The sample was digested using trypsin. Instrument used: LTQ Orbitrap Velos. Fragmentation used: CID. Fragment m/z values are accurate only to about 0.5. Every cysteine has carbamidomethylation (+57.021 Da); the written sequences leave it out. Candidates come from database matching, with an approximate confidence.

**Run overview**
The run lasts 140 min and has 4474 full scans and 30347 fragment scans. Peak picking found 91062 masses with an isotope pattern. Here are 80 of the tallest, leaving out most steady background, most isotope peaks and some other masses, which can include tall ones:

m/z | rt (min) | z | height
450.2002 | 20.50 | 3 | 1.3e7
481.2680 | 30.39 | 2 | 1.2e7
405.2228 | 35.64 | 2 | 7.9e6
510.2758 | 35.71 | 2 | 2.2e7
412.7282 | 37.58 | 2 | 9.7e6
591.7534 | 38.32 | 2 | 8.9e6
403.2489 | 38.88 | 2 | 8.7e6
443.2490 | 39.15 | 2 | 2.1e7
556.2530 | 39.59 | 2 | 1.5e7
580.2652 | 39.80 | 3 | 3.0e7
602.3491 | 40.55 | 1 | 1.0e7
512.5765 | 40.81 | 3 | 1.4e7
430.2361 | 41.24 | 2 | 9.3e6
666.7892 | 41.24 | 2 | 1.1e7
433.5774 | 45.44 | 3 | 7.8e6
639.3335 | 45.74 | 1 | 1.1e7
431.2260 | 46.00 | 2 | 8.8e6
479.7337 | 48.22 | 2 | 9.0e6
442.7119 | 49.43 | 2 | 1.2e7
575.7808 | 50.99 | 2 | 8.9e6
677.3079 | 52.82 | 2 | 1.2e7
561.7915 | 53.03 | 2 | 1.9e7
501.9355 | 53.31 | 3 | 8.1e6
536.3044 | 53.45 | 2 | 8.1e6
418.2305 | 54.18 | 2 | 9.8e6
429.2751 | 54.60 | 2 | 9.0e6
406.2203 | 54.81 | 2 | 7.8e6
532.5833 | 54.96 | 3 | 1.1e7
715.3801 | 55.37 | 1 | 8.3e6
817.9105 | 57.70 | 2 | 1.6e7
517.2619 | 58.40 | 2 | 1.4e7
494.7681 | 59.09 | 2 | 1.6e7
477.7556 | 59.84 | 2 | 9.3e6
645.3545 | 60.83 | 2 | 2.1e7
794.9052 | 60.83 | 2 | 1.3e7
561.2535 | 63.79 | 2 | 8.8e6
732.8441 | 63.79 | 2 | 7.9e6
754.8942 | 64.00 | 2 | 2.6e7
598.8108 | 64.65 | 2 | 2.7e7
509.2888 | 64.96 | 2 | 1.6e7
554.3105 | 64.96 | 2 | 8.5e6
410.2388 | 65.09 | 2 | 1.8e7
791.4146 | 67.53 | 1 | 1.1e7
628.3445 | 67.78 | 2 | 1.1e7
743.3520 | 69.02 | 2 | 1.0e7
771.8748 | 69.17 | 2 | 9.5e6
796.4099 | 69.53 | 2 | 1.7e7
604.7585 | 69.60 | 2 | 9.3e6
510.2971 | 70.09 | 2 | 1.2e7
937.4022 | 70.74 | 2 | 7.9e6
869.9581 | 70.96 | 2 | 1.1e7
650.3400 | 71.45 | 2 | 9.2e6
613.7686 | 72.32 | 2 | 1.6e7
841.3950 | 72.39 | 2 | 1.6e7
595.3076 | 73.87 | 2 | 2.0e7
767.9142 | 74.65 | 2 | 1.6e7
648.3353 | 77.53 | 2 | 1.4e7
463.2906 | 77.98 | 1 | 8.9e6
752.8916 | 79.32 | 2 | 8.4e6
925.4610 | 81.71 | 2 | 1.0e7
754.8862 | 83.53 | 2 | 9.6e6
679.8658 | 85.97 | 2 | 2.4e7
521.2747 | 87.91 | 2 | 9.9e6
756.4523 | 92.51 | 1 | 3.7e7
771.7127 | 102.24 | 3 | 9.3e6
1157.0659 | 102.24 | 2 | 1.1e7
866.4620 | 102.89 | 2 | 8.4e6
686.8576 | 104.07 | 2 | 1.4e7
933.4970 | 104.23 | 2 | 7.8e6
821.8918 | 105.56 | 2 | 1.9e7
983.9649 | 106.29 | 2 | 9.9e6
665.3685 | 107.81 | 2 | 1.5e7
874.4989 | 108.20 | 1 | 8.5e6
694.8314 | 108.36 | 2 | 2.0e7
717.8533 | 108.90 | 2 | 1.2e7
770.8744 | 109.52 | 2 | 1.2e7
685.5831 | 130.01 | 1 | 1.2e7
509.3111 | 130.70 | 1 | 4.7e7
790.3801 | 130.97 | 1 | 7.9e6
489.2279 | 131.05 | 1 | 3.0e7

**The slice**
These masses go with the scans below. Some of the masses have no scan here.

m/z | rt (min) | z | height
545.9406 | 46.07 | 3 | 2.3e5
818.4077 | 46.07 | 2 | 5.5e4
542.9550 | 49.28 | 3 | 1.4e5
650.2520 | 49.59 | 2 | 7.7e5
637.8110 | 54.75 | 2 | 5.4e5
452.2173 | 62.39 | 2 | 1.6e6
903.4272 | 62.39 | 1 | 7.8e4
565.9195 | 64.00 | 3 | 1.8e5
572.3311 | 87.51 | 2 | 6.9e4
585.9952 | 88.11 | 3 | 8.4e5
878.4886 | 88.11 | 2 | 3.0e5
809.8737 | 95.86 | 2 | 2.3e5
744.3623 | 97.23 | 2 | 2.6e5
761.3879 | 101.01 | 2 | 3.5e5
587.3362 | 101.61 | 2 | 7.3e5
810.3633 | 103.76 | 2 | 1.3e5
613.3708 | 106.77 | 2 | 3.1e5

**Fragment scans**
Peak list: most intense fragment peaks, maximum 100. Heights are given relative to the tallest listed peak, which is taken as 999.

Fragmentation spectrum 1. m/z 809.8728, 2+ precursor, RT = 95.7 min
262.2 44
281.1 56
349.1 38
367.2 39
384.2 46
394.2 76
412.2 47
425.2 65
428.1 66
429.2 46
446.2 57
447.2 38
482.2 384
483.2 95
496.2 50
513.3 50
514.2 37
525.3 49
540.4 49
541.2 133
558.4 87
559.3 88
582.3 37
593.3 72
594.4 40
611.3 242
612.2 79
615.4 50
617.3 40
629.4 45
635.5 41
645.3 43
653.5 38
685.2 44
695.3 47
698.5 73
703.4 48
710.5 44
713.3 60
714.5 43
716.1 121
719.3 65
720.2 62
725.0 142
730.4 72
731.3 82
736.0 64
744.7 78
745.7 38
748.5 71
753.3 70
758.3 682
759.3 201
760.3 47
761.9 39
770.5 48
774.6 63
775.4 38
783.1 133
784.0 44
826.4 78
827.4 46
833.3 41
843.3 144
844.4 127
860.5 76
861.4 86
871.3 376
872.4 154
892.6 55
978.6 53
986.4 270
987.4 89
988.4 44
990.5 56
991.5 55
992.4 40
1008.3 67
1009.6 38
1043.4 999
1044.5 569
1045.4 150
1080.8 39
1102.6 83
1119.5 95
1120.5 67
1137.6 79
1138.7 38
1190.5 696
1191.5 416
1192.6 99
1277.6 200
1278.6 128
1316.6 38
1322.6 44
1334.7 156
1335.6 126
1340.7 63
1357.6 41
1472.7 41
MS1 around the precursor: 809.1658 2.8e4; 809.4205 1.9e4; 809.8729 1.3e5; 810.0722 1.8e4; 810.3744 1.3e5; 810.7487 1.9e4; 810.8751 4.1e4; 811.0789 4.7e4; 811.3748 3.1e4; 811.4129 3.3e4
First choice: LGNGSFGDIFEGYDK
How sure: 99%
Peak labels: 262.2 (y(2)), 412.2 (b(5)-NH3), 425.2 (y(3)), 429.2 (b(5)), 482.2 (y(4)), 483.2 (y(4) isotope), 559.3 (b(6)-NH3), 593.3 (y(5)-H2O), 611.3 (y(5)), 612.2 (y(5) isotope), 725.0 (y(13)²⁺), 730.4 (b(8)-H2O), 731.3 (b(8)-NH3), 758.3 (y(6)), 759.3 (y(6) isotope), 843.3 (b(9)-H2O), 861.4 (b(9)), 871.3 (y(7)), 872.4 (y(7) isotope), 986.4 (y(8)), 987.4 (y(8) isotope), 1043.4 (y(9)), 1044.5 (y(9) isotope), 1119.5 (b(11)-H2O), 1137.6 (b(11)), 1138.7 (b(11) isotope), 1190.5 (y(10)), 1191.5 (y(10) isotope), 1277.6 (y(11)), 1278.6 (y(11) isotope), 1316.6 (y(12)-H2O), 1334.7 (y(12)), 1335.6 (y(12) isotope), 1357.6 (b(13)), 1472.7 (b(14))

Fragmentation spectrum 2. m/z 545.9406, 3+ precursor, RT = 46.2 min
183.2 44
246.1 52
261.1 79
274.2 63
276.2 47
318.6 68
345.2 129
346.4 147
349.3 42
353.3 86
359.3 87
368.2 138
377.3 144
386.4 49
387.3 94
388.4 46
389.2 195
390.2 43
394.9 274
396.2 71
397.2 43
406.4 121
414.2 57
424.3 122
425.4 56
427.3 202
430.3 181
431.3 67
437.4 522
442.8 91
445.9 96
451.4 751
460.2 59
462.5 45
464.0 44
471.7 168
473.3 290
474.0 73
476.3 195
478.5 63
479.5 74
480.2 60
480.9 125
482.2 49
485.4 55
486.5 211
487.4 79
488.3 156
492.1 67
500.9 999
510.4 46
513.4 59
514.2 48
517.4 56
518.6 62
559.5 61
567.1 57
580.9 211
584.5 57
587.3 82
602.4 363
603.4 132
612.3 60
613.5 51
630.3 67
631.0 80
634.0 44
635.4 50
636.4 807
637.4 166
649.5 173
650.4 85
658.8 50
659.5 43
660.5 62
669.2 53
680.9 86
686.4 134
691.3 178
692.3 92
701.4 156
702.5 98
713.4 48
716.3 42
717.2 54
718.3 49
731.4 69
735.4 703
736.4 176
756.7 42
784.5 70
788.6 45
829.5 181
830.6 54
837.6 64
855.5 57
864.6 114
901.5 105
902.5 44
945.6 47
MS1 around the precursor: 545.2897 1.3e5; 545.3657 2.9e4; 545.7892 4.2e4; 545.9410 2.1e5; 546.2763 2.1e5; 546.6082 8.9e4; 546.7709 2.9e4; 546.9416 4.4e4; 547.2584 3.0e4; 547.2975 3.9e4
First choice: YRPNCPIVCVTTR
How sure: 99%
Peak labels: 276.2 (y(2)), 346.4 (b(5)²⁺), 359.3 (y(6)-H2O²⁺ or y(3)-H2O), 368.2 (y(6)²⁺), 377.3 (y(3)), 389.2 (a(3)), 394.9 (b(6)²⁺), 451.4 (b(7)²⁺), 473.3 (y(8)²⁺), 476.3 (y(4)), 500.9 (b(8)²⁺), 580.9 (b(9)²⁺), 630.3 (b(10)²⁺), 636.4 (y(5)), 637.4 (y(5) isotope), 658.8 (y(11)²⁺), 680.9 (b(11)²⁺), 691.3 (b(5)), 692.3 (b(5) isotope), 731.4 (b(12)²⁺), 735.4 (y(6)), 736.4 (y(6) isotope), 901.5 (b(7)), 902.5 (b(7) isotope)

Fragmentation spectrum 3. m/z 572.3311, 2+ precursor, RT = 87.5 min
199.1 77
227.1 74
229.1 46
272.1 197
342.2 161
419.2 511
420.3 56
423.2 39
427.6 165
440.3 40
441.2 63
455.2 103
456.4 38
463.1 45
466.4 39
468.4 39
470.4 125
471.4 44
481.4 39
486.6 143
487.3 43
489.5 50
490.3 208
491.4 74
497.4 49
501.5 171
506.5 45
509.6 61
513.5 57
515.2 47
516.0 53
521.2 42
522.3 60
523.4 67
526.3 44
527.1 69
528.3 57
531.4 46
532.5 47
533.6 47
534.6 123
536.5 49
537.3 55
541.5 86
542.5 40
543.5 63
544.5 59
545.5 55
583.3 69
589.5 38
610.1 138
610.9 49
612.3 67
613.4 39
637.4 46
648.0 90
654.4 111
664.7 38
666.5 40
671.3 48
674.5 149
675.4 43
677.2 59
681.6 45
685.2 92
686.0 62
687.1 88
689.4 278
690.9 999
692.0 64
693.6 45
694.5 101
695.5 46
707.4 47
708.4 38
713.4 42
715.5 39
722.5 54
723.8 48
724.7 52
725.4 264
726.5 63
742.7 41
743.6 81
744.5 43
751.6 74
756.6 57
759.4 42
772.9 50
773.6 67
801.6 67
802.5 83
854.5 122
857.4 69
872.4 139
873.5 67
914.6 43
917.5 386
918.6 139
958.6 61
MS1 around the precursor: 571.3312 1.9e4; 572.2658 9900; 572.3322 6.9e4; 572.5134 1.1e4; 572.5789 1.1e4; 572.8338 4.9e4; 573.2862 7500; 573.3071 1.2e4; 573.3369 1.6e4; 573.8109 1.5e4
First choice: ILDLQAAFPR
How sure: 99%
Peak labels: 227.1 (b(2)), 272.1 (y(2)), 342.2 (b(3)), 419.2 (y(3)), 420.3 (y(3) isotope), 455.2 (b(4)), 456.4 (b(4) isotope), 490.3 (y(4)), 491.4 (y(4) isotope), 583.3 (b(5)), 637.4 (b(6)-NH3), 654.4 (b(6)), 689.4 (y(6)), 707.4 (b(7)-H2O), 725.4 (b(7)), 726.5 (b(7) isotope), 802.5 (y(7)), 854.5 (b(8)-H2O), 872.4 (b(8)), 873.5 (b(8) isotope), 917.5 (y(8)), 918.6 (y(8) isotope)

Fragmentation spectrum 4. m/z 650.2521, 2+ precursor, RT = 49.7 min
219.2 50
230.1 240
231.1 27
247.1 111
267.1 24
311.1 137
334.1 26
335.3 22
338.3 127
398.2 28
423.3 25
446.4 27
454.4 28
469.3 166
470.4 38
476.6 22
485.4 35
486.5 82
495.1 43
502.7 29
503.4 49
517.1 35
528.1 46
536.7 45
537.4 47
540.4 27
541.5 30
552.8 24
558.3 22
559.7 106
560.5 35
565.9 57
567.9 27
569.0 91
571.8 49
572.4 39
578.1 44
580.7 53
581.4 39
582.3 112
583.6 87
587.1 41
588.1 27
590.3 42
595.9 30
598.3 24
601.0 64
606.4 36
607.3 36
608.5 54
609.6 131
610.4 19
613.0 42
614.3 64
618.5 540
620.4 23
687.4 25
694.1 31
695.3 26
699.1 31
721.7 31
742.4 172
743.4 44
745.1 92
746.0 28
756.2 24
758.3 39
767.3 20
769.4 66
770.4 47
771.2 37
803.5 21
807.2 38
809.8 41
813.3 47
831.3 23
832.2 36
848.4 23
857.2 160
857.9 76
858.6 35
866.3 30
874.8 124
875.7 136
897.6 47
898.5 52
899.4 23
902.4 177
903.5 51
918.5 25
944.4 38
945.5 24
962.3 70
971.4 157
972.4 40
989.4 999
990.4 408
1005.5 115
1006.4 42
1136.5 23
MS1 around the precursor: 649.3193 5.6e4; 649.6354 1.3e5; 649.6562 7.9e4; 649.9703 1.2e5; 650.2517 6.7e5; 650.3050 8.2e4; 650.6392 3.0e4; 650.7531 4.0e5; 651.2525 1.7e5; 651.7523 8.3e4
First choice: YM[+15.9949]SCCLMYR
How sure: 99%
Peak labels: 311.1 (b(2)), 338.3 (y(2)), 398.2 (b(3)), 469.3 (y(3)), 470.4 (y(3) isotope), 559.7 (y(8)-H2O²⁺), 569.0 (y(8)²⁺), 582.3 (y(4)), 742.4 (y(5)), 743.4 (y(5) isotope), 813.3 (b(6)-H2O), 831.3 (b(6)), 902.4 (y(6)), 903.5 (y(6) isotope), 944.4 (b(7)-H2O), 945.5 (b(7)-H2O isotope), 962.3 (b(7)), 971.4 (y(7)-H2O), 989.4 (y(7)), 990.4 (y(7) isotope), 1136.5 (y(8))

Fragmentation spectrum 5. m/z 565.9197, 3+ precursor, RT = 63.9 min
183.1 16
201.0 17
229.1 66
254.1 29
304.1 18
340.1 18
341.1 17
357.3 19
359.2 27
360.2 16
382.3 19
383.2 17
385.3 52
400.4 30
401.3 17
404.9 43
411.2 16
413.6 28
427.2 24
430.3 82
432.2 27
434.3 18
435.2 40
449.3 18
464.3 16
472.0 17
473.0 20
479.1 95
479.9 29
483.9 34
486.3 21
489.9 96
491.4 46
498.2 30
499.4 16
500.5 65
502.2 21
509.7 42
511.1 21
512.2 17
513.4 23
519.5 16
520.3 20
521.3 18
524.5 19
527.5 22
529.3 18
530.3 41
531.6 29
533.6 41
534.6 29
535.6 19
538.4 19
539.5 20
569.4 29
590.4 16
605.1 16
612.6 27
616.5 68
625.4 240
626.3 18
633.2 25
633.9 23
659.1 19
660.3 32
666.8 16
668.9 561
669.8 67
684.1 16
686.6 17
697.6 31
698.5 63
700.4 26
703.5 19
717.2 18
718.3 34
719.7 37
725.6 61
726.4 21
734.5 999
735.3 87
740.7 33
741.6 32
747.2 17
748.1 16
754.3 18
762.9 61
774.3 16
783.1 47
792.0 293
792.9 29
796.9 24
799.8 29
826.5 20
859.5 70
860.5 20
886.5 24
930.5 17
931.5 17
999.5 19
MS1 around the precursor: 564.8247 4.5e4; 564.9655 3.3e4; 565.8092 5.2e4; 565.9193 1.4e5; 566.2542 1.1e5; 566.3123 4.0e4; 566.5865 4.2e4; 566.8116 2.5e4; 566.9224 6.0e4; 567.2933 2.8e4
First choice: LDMSEYMEQHSVAR
How sure: 99%
Peak labels: 432.2 (y(4)), 479.1 (y(8)²⁺), 489.9 (y(12)³⁺), 569.4 (y(5)), 625.4 (y(10)²⁺), 668.9 (y(11)²⁺), 734.5 (y(12)²⁺), 792.0 (y(13)²⁺), 826.5 (y(7))

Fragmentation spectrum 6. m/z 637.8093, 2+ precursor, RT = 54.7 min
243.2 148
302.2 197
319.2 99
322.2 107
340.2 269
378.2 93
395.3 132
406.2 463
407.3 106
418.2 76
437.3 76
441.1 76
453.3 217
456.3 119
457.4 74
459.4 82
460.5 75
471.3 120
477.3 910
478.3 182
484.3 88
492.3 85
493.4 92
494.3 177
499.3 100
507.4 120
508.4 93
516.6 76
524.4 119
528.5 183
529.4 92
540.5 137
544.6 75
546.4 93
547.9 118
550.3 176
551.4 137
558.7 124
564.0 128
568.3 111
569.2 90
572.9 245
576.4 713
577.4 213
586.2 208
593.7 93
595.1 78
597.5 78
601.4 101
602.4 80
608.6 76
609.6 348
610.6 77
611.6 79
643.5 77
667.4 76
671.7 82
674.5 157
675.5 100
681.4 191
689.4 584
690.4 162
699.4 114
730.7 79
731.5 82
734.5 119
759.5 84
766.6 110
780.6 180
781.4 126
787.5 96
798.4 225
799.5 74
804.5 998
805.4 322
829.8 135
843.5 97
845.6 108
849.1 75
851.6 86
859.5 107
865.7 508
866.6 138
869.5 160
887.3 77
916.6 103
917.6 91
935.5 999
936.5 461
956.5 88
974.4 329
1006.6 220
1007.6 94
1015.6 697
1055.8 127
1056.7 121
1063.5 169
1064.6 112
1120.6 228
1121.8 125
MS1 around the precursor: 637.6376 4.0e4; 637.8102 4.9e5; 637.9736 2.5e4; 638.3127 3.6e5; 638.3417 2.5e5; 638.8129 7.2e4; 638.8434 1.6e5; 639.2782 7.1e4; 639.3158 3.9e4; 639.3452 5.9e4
First choice: GPGGAMDLVASGSR
How sure: 99%
Peak labels: 302.2 (y(3)-NH3), 319.2 (y(3)), 322.2 (b(5)-H2O), 340.2 (b(5)), 406.2 (y(4)), 407.3 (y(4) isotope), 453.3 (b(6)-H2O), 471.3 (b(6)), 477.3 (y(5)), 478.3 (y(5) isotope), 576.4 (y(6)), 577.4 (y(6) isotope), 586.2 (b(7)), 609.6 (y(13)²⁺), 689.4 (y(7)), 690.4 (y(7) isotope), 699.4 (b(8)), 798.4 (b(9)), 799.5 (b(9) isotope), 804.5 (y(8)), 805.4 (y(8) isotope), 869.5 (b(10)), 935.5 (y(9)), 936.5 (y(9) isotope), 956.5 (b(11)), 1006.6 (y(10)), 1007.6 (y(10) isotope), 1063.5 (y(11)), 1064.6 (y(11) isotope), 1120.6 (y(12)), 1121.8 (y(12) isotope)

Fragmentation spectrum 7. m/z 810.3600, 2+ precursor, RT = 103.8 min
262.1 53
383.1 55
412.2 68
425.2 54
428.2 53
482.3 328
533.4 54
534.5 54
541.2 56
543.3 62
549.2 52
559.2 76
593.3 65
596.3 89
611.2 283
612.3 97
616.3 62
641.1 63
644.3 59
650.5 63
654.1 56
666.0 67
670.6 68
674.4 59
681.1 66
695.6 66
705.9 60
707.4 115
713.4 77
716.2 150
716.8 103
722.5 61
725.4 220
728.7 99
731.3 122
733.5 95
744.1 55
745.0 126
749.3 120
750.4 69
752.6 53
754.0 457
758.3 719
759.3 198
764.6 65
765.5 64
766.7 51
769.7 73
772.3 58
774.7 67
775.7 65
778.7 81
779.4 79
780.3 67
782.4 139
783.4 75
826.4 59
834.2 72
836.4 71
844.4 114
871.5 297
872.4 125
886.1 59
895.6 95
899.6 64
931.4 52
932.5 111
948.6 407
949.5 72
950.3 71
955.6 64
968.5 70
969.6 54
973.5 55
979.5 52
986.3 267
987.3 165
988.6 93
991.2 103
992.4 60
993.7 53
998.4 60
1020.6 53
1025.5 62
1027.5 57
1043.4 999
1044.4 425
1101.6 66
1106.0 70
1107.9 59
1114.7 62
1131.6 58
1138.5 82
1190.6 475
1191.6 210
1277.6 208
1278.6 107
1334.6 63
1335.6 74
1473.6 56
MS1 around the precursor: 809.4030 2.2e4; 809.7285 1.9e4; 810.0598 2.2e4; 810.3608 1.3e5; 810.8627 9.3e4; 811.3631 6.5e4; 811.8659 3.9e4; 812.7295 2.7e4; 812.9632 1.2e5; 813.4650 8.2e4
Relative to scan 1, the neutral mass is about 0.97 Da heavier. Shared peaks include that scan's y(5), y(6), y(7), y(9), y(10), y(11), y(12) and y(13)²⁺.
First choice: LGN[+0.9840]GSFGDIFEGYDK
How sure: 90%
Peak labels: 262.1 (y(2)), 412.2 (b(5)-H2O), 425.2 (y(3)), 482.3 (y(4)), 549.2 (a(6)), 559.2 (b(6)-H2O), 593.3 (y(5)-H2O), 611.2 (y(5)), 612.3 (y(5) isotope), 616.3 (b(7)-H2O), 725.4 (y(13)²⁺), 731.3 (b(8)-H2O), 745.0 (y(14)-H2O²⁺), 749.3 (b(8)), 750.4 (b(8) isotope), 754.0 (y(14)²⁺), 758.3 (y(6)), 759.3 (y(6) isotope), 844.4 (b(9)-H2O), 871.5 (y(7)), 872.4 (y(7) isotope), 968.5 (y(8)-H2O), 969.6 (y(8)-H2O isotope), 1025.5 (y(9)-H2O), 1043.4 (y(9)), 1044.4 (y(9) isotope), 1138.5 (b(11)), 1190.6 (y(10)), 1191.6 (y(10) isotope), 1277.6 (y(11)), 1278.6 (y(11) isotope), 1334.6 (y(12)), 1473.6 (b(14))

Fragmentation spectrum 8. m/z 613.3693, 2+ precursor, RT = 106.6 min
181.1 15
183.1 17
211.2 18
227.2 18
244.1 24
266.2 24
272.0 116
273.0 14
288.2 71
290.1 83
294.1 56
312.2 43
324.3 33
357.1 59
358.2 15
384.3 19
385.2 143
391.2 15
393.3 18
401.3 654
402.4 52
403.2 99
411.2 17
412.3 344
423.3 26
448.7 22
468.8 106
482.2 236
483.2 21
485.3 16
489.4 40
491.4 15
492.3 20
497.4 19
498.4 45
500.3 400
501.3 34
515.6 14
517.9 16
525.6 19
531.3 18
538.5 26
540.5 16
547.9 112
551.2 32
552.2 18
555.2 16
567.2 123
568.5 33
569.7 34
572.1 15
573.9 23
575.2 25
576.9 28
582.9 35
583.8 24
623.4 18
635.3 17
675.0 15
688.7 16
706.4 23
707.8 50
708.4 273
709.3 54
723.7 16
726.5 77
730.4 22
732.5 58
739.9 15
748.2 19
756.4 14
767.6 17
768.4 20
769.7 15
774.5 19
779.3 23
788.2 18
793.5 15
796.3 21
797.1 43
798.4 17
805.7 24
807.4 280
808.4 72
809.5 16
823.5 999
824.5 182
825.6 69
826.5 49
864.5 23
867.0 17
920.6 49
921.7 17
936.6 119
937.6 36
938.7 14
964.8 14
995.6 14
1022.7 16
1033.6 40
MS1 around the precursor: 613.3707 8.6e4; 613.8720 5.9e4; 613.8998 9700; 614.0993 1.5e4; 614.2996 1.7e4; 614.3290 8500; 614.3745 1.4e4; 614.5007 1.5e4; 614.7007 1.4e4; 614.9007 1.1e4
First choice: ECLPLLVIIR
How sure: 99%
Peak labels: 272.0 (b(2)-H2O), 288.2 (y(2)), 290.1 (b(2)), 385.2 (b(3)-H2O), 401.3 (y(3)), 402.4 (y(3) isotope), 403.2 (b(3)), 412.3 (y(7)²⁺), 468.8 (y(8)²⁺), 482.2 (b(4)-H2O), 483.2 (b(4)-H2O isotope), 500.3 (y(4)), 501.3 (y(4) isotope), 708.4 (b(6)-H2O), 709.3 (b(6)-H2O isotope), 807.4 (b(7)-H2O), 808.4 (b(7)-H2O isotope), 823.5 (y(7)), 824.5 (y(7) isotope), 920.6 (b(8)-H2O), 921.7 (b(8)-H2O isotope), 936.6 (y(8)), 937.6 (y(8) isotope), 1033.6 (b(9)-H2O)

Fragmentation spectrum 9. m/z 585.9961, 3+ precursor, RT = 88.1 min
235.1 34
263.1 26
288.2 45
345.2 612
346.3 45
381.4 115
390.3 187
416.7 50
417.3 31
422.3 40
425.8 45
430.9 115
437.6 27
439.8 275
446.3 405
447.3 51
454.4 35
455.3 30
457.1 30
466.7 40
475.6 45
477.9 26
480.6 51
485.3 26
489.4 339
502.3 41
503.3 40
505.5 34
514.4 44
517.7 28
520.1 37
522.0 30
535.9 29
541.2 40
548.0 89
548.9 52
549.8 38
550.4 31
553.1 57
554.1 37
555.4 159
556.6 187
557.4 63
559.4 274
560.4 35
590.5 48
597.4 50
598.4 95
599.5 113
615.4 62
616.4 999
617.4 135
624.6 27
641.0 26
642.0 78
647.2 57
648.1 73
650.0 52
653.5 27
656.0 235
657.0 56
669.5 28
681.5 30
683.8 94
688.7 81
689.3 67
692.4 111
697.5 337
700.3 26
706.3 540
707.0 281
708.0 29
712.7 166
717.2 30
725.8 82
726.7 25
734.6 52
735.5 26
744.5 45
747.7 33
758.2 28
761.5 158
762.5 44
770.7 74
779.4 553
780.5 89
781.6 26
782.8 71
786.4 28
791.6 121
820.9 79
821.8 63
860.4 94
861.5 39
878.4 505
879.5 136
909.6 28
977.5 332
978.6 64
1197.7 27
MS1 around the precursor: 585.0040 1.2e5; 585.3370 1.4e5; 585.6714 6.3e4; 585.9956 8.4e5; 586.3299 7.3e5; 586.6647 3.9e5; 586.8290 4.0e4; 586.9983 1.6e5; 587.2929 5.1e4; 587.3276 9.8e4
First choice: LHVVNN[+0.9840]SIVYGLTGLR
How sure: 75%
Close rivals: LHVVN[+0.9840]NSIVYGLTGLR (20%)
Too few site-determining ions to place the modification firmly.
Peak labels for the leading candidate: 288.2 (y(2)), 345.2 (y(3)), 390.3 (y(7)²⁺), 430.9 (b(8)-H2O²⁺ or y(8)-H2O²⁺), 439.8 (y(8)²⁺ or b(8)²⁺), 446.3 (y(4)), 447.3 (y(4) isotope), 489.4 (b(9)²⁺), 559.4 (y(5)), 560.4 (y(5) isotope), 597.4 (y(11)²⁺), 598.4 (y(6)-H2O), 599.5 (b(11)²⁺), 616.4 (y(6)), 617.4 (y(6) isotope), 656.0 (b(12)²⁺), 697.5 (b(13)-H2O²⁺), 706.3 (b(13)²⁺), 725.8 (b(14)-H2O²⁺), 761.5 (y(7)-H2O), 762.5 (y(7)-H2O isotope), 779.4 (y(7)), 780.5 (y(7) isotope), 791.6 (b(15)²⁺), 860.4 (b(8)-H2O), 861.5 (b(8)-H2O isotope), 878.4 (b(8) or y(8)), 977.5 (b(9)), 978.6 (b(9) isotope), 1197.7 (b(11))

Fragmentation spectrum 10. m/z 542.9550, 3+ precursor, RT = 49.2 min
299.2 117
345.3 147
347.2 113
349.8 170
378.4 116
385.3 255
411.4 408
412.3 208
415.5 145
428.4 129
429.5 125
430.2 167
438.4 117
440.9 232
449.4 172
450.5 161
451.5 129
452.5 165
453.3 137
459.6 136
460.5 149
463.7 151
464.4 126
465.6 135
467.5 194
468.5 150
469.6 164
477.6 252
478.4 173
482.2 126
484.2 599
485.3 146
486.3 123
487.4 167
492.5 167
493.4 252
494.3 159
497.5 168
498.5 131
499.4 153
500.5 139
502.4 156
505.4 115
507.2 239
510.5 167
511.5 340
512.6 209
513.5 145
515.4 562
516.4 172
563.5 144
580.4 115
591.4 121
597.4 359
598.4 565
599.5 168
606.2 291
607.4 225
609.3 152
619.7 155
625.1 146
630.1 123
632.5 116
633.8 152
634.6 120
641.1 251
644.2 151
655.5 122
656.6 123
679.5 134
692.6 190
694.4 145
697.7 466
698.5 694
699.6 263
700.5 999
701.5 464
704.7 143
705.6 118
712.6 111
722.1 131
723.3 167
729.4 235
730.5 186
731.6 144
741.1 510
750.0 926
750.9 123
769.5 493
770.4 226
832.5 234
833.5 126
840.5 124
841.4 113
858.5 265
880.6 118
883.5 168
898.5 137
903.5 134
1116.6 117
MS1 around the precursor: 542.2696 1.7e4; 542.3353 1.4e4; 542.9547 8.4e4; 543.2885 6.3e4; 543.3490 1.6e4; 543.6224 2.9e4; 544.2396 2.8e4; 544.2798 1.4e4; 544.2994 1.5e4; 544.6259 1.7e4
First choice: KPDAVSMEATIHLSK
How sure: 99%
Peak labels: 347.2 (y(3)), 385.3 (y(7)²⁺), 465.6 (b(9)²⁺ or b(13)³⁺), 484.2 (y(4)), 485.3 (y(4) isotope), 511.5 (b(5)), 515.4 (y(9)²⁺), 580.4 (b(6)-H2O or y(5)-NH3), 597.4 (y(5)), 598.4 (b(6)), 599.5 (b(6) isotope), 641.1 (b(12)²⁺), 644.2 (y(12)²⁺), 697.7 (b(13)²⁺), 698.5 (y(6)), 699.6 (y(6) isotope), 729.4 (b(7)), 741.1 (b(14)²⁺), 750.0 (y(14)²⁺), 769.5 (y(7)), 770.4 (y(7) isotope), 858.5 (b(8)), 898.5 (y(8)), 1116.6 (y(10))

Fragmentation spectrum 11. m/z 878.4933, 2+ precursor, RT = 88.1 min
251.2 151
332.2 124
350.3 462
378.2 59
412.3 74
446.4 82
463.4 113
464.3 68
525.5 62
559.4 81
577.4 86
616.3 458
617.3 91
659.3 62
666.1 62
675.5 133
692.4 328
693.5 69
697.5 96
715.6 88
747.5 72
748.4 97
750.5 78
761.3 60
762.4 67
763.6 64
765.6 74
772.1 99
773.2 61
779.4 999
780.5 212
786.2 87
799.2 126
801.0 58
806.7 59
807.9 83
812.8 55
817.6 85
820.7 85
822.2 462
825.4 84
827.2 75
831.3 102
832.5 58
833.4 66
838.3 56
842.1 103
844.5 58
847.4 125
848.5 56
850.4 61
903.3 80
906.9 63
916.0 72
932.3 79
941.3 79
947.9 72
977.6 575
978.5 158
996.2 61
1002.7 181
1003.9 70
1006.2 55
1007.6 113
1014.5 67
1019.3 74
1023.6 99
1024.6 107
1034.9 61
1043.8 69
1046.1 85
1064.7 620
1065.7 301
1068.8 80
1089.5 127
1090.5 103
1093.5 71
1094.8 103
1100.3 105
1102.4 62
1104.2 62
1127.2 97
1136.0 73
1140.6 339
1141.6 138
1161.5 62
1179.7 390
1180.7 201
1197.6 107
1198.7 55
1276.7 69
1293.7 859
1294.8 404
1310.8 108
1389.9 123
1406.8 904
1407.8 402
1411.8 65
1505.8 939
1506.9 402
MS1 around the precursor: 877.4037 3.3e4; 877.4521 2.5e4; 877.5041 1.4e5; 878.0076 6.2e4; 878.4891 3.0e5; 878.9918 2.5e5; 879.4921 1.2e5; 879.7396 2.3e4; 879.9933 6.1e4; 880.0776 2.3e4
First choice: LHVVN[+0.9840]NSIVYGLTGLR
How sure: 70%
Close rivals: LHVVNN[+0.9840]SIVYGLTGLR (20%)
Too few site-determining ions to place the modification firmly.
Peak labels for the leading candidate: 251.2 (b(2)), 332.2 (b(3)-H2O), 350.3 (b(3)), 446.4 (y(4)), 559.4 (y(5)), 616.3 (y(6)), 617.3 (y(6) isotope), 747.5 (b(7)-H2O), 748.4 (b(7)-NH3), 762.4 (y(7)-NH3), 779.4 (y(7)), 780.5 (y(7) isotope), 822.2 (y(15)²⁺), 977.6 (b(9)), 978.5 (b(9) isotope), 1140.6 (b(10)), 1141.6 (b(10) isotope), 1197.6 (b(11)), 1198.7 (b(11) isotope), 1293.7 (b(12)-NH3), 1294.8 (b(12)-NH3 isotope), 1310.8 (b(12)), 1389.9 (y(13)-NH3), 1406.8 (y(13)), 1407.8 (y(13) isotope), 1411.8 (b(13)), 1505.8 (y(14)), 1506.9 (y(14) isotope)

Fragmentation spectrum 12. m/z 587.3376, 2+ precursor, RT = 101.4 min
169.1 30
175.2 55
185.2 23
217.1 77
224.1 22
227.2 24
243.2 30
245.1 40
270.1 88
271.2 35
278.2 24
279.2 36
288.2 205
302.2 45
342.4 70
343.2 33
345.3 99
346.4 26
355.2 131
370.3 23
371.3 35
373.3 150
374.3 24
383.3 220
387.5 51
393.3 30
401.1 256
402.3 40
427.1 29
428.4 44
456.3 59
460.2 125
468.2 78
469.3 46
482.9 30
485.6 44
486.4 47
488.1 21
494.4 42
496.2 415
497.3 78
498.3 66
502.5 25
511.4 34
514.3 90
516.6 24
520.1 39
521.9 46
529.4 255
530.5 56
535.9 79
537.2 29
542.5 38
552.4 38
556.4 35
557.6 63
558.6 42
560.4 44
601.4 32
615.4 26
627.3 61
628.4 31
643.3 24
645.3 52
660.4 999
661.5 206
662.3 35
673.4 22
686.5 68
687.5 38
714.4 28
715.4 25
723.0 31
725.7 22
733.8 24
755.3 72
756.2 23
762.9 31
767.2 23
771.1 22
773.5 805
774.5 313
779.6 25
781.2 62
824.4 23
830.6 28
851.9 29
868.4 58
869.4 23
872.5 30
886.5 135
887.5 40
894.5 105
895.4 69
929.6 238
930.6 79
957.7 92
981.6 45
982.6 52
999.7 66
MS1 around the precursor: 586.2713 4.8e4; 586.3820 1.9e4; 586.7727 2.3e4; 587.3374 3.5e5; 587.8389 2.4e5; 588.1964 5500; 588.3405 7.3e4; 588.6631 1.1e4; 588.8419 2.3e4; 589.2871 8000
First choice: ESALIMQLLR
How sure: 99%
Peak labels: 175.2 (y(1)), 217.1 (b(2)), 270.1 (b(3)-H2O), 288.2 (b(3) or y(2)), 373.3 (a(4)), 383.3 (y(3)-H2O or b(4)-H2O), 401.1 (b(4)), 402.3 (b(4) isotope), 496.2 (b(5)-H2O), 497.3 (b(5)-H2O isotope), 514.3 (b(5)), 529.4 (y(4)), 530.5 (y(4) isotope), 627.3 (b(6)-H2O), 628.4 (b(6)-H2O isotope), 645.3 (b(6)), 660.4 (y(5)), 661.5 (y(5) isotope), 773.5 (y(6)), 774.5 (y(6) isotope), 886.5 (b(8) or y(7)), 957.7 (y(8)), 981.6 (b(9)-H2O), 982.6 (b(9)-NH3), 999.7 (b(9))

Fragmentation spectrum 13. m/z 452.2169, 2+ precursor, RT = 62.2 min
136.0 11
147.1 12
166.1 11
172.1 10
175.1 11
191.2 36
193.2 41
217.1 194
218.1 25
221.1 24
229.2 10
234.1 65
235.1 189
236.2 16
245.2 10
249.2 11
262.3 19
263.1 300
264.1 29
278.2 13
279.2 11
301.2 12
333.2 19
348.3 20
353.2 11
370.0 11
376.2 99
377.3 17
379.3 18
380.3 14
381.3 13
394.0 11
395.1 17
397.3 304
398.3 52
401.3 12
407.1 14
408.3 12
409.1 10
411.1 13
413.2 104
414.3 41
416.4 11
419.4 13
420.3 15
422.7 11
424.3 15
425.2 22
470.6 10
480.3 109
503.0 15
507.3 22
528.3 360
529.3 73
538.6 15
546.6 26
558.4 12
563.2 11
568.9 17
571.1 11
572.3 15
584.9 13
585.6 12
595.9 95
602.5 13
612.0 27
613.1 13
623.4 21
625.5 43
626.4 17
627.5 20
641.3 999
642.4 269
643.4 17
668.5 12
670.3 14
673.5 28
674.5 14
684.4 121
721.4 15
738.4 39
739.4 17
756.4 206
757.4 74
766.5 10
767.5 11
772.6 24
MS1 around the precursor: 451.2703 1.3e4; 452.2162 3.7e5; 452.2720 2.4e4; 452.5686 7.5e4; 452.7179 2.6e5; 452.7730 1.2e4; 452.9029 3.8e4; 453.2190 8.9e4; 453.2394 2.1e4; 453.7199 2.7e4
First choice: FDLMYSK
How sure: 90%
Peak labels: 217.1 (y(2)-NH3), 234.1 (y(2)), 235.1 (a(2)), 263.1 (b(2)), 376.2 (b(3)), 377.3 (b(3) isotope), 397.3 (y(3)), 398.3 (y(3) isotope), 507.3 (b(4)), 528.3 (y(4)), 529.3 (y(4) isotope), 623.4 (y(5)-H2O), 641.3 (y(5)), 642.4 (y(5) isotope), 738.4 (y(6)-H2O), 739.4 (y(6)-H2O isotope), 756.4 (y(6))

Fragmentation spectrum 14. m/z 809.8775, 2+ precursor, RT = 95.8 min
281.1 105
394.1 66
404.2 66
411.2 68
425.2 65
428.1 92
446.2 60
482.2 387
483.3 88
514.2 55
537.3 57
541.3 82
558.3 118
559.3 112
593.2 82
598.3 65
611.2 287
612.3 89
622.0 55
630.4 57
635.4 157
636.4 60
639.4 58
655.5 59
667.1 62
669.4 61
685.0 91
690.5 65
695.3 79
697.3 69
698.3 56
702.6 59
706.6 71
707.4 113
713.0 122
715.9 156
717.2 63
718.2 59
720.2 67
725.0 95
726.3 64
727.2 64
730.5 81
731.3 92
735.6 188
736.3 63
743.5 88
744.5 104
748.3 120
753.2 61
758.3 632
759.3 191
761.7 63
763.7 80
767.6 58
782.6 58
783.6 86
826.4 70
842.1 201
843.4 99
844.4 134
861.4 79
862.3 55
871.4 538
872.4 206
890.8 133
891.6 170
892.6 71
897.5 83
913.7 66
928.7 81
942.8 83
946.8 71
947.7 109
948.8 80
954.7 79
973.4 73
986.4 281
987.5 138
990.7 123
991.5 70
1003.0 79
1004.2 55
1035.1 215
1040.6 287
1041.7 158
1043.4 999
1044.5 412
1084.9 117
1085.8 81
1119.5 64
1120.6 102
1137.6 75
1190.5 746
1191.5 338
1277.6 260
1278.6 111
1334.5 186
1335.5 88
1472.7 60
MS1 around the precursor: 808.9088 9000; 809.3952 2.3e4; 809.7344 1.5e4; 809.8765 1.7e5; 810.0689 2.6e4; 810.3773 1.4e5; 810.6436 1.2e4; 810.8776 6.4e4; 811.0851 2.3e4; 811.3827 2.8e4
Same precursor as scan 1 and at about the same time. Recurring here: scan 1's y(6), y(7), y(8), y(9), y(10), y(11), y(12) and y(13)²⁺.
First choice: LGNGSFGDIFEGYDK
How sure: 99%
Peak labels: 411.2 (b(5)-H2O), 425.2 (y(3)), 482.2 (y(4)), 483.3 (y(4) isotope), 558.3 (b(6)-H2O), 593.2 (y(5)-H2O), 611.2 (y(5)), 612.3 (y(5) isotope), 639.4 (y(11)²⁺), 715.9 (y(13)-H2O²⁺), 725.0 (y(13)²⁺), 731.3 (b(8)-NH3), 748.3 (b(8)), 758.3 (y(6)), 759.3 (y(6) isotope), 844.4 (b(9)-NH3), 861.4 (b(9)), 862.3 (b(9) isotope), 871.4 (y(7)), 872.4 (y(7) isotope), 986.4 (y(8)), 987.5 (y(8) isotope), 1043.4 (y(9)), 1044.5 (y(9) isotope), 1119.5 (b(11)-H2O), 1137.6 (b(11)), 1190.5 (y(10)), 1191.5 (y(10) isotope), 1277.6 (y(11)), 1278.6 (y(11) isotope), 1334.5 (y(12)), 1335.5 (y(12) isotope), 1472.7 (b(14))

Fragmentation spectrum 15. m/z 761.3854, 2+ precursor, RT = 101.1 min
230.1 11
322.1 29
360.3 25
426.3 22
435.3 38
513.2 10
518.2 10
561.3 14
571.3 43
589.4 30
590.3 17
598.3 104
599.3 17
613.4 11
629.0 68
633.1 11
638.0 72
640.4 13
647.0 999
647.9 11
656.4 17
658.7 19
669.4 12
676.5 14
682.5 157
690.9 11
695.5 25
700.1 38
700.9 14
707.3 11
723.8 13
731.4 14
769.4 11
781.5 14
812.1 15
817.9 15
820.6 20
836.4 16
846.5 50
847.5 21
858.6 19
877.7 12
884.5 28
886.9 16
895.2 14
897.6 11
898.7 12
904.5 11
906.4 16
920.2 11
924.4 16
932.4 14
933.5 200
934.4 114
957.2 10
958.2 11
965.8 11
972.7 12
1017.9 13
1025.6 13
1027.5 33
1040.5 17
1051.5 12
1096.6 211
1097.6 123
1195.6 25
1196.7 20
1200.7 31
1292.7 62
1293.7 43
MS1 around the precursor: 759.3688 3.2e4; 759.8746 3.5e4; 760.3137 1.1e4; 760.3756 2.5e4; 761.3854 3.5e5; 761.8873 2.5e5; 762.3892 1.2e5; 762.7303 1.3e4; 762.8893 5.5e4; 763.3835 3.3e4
First choice: TGAPVYSTFYIFR
How sure: 99%
Peak labels: 322.1 (y(2)), 426.3 (b(5)), 435.3 (y(3)), 571.3 (b(6)-H2O), 589.4 (b(6)), 598.3 (y(4)), 599.3 (y(4) isotope), 638.0 (y(10)-H2O²⁺), 647.0 (y(10)²⁺), 682.5 (y(11)²⁺), 846.5 (y(6)), 847.5 (y(6) isotope), 933.5 (y(7)), 934.4 (y(7) isotope), 1096.6 (y(8)), 1097.6 (y(8) isotope), 1195.6 (y(9)), 1196.7 (y(9) isotope), 1200.7 (b(11)), 1292.7 (y(10)), 1293.7 (y(10) isotope)

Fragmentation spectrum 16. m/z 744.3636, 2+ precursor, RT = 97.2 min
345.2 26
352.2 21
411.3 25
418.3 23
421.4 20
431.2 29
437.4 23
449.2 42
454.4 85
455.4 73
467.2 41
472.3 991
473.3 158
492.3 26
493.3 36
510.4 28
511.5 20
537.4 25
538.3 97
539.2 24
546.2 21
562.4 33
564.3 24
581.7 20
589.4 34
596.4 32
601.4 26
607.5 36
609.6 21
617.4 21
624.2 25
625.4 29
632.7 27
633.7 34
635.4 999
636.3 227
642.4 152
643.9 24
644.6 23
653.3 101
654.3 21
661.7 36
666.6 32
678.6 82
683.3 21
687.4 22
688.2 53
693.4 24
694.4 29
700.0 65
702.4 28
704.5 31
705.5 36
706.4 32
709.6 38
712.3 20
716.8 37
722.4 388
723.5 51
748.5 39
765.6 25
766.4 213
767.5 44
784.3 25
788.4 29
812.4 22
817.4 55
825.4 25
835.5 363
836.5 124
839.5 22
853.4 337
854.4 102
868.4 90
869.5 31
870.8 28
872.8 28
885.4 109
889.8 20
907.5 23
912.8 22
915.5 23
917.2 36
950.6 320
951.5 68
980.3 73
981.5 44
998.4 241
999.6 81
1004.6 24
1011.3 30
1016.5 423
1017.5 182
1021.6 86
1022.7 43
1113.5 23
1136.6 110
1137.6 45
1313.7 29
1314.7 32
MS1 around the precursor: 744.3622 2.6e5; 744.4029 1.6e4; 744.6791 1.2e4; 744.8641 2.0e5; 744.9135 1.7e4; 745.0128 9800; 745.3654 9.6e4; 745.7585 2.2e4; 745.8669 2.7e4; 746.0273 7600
First choice: GFFDADLSYPTVR
How sure: 99%
Peak labels: 352.2 (b(3)), 449.2 (b(4)-H2O), 454.4 (y(4)-H2O), 467.2 (b(4)), 472.3 (y(4)), 473.3 (y(4) isotope), 510.4 (a(5)), 538.3 (b(5)), 539.2 (b(5) isotope), 617.4 (y(5)-H2O), 635.4 (y(5)), 636.3 (y(5) isotope), 642.4 (y(11)²⁺), 653.3 (b(6)), 654.3 (b(6) isotope), 704.5 (y(6)-H2O), 722.4 (y(6)), 723.5 (y(6) isotope), 748.5 (b(7)-H2O), 766.4 (b(7)), 767.5 (b(7) isotope), 825.4 (a(8)), 835.5 (y(7)), 836.5 (y(7) isotope), 853.4 (b(8)), 854.4 (b(8) isotope), 950.6 (y(8)), 951.5 (y(8) isotope), 998.4 (b(9)-H2O), 999.6 (b(9)-H2O isotope), 1004.6 (y(9)-NH3), 1016.5 (b(9)), 1017.5 (b(9) isotope), 1021.6 (y(9)), 1022.7 (y(9) isotope), 1113.5 (b(10)), 1136.6 (y(10)), 1137.6 (y(10) isotope), 1313.7 (b(12))

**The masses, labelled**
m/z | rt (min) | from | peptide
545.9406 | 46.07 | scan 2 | YRPNCPIVCVTTR
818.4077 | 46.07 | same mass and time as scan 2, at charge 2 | YRPNCPIVCVTTR
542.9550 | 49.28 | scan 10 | KPDAVSMEATIHLSK
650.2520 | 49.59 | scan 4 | YM[+15.9949]SCCLMYR
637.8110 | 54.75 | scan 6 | GPGGAMDLVASGSR
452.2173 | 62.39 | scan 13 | FDLMYSK
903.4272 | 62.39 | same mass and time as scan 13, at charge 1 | FDLMYSK
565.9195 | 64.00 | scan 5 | LDMSEYMEQHSVAR
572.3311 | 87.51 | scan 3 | ILDLQAAFPR
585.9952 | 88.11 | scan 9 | LHVVNN[+0.9840]SIVYGLTGLR (site uncertain)
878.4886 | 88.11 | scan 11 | LHVVN[+0.9840]NSIVYGLTGLR (site uncertain)
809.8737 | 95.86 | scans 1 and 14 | LGNGSFGDIFEGYDK
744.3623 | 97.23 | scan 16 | GFFDADLSYPTVR
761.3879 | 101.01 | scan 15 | TGAPVYSTFYIFR
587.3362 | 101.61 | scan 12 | ESALIMQLLR
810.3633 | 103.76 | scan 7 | LGN[+0.9840]GSFGDIFEGYDK
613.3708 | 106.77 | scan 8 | ECLPLLVIIR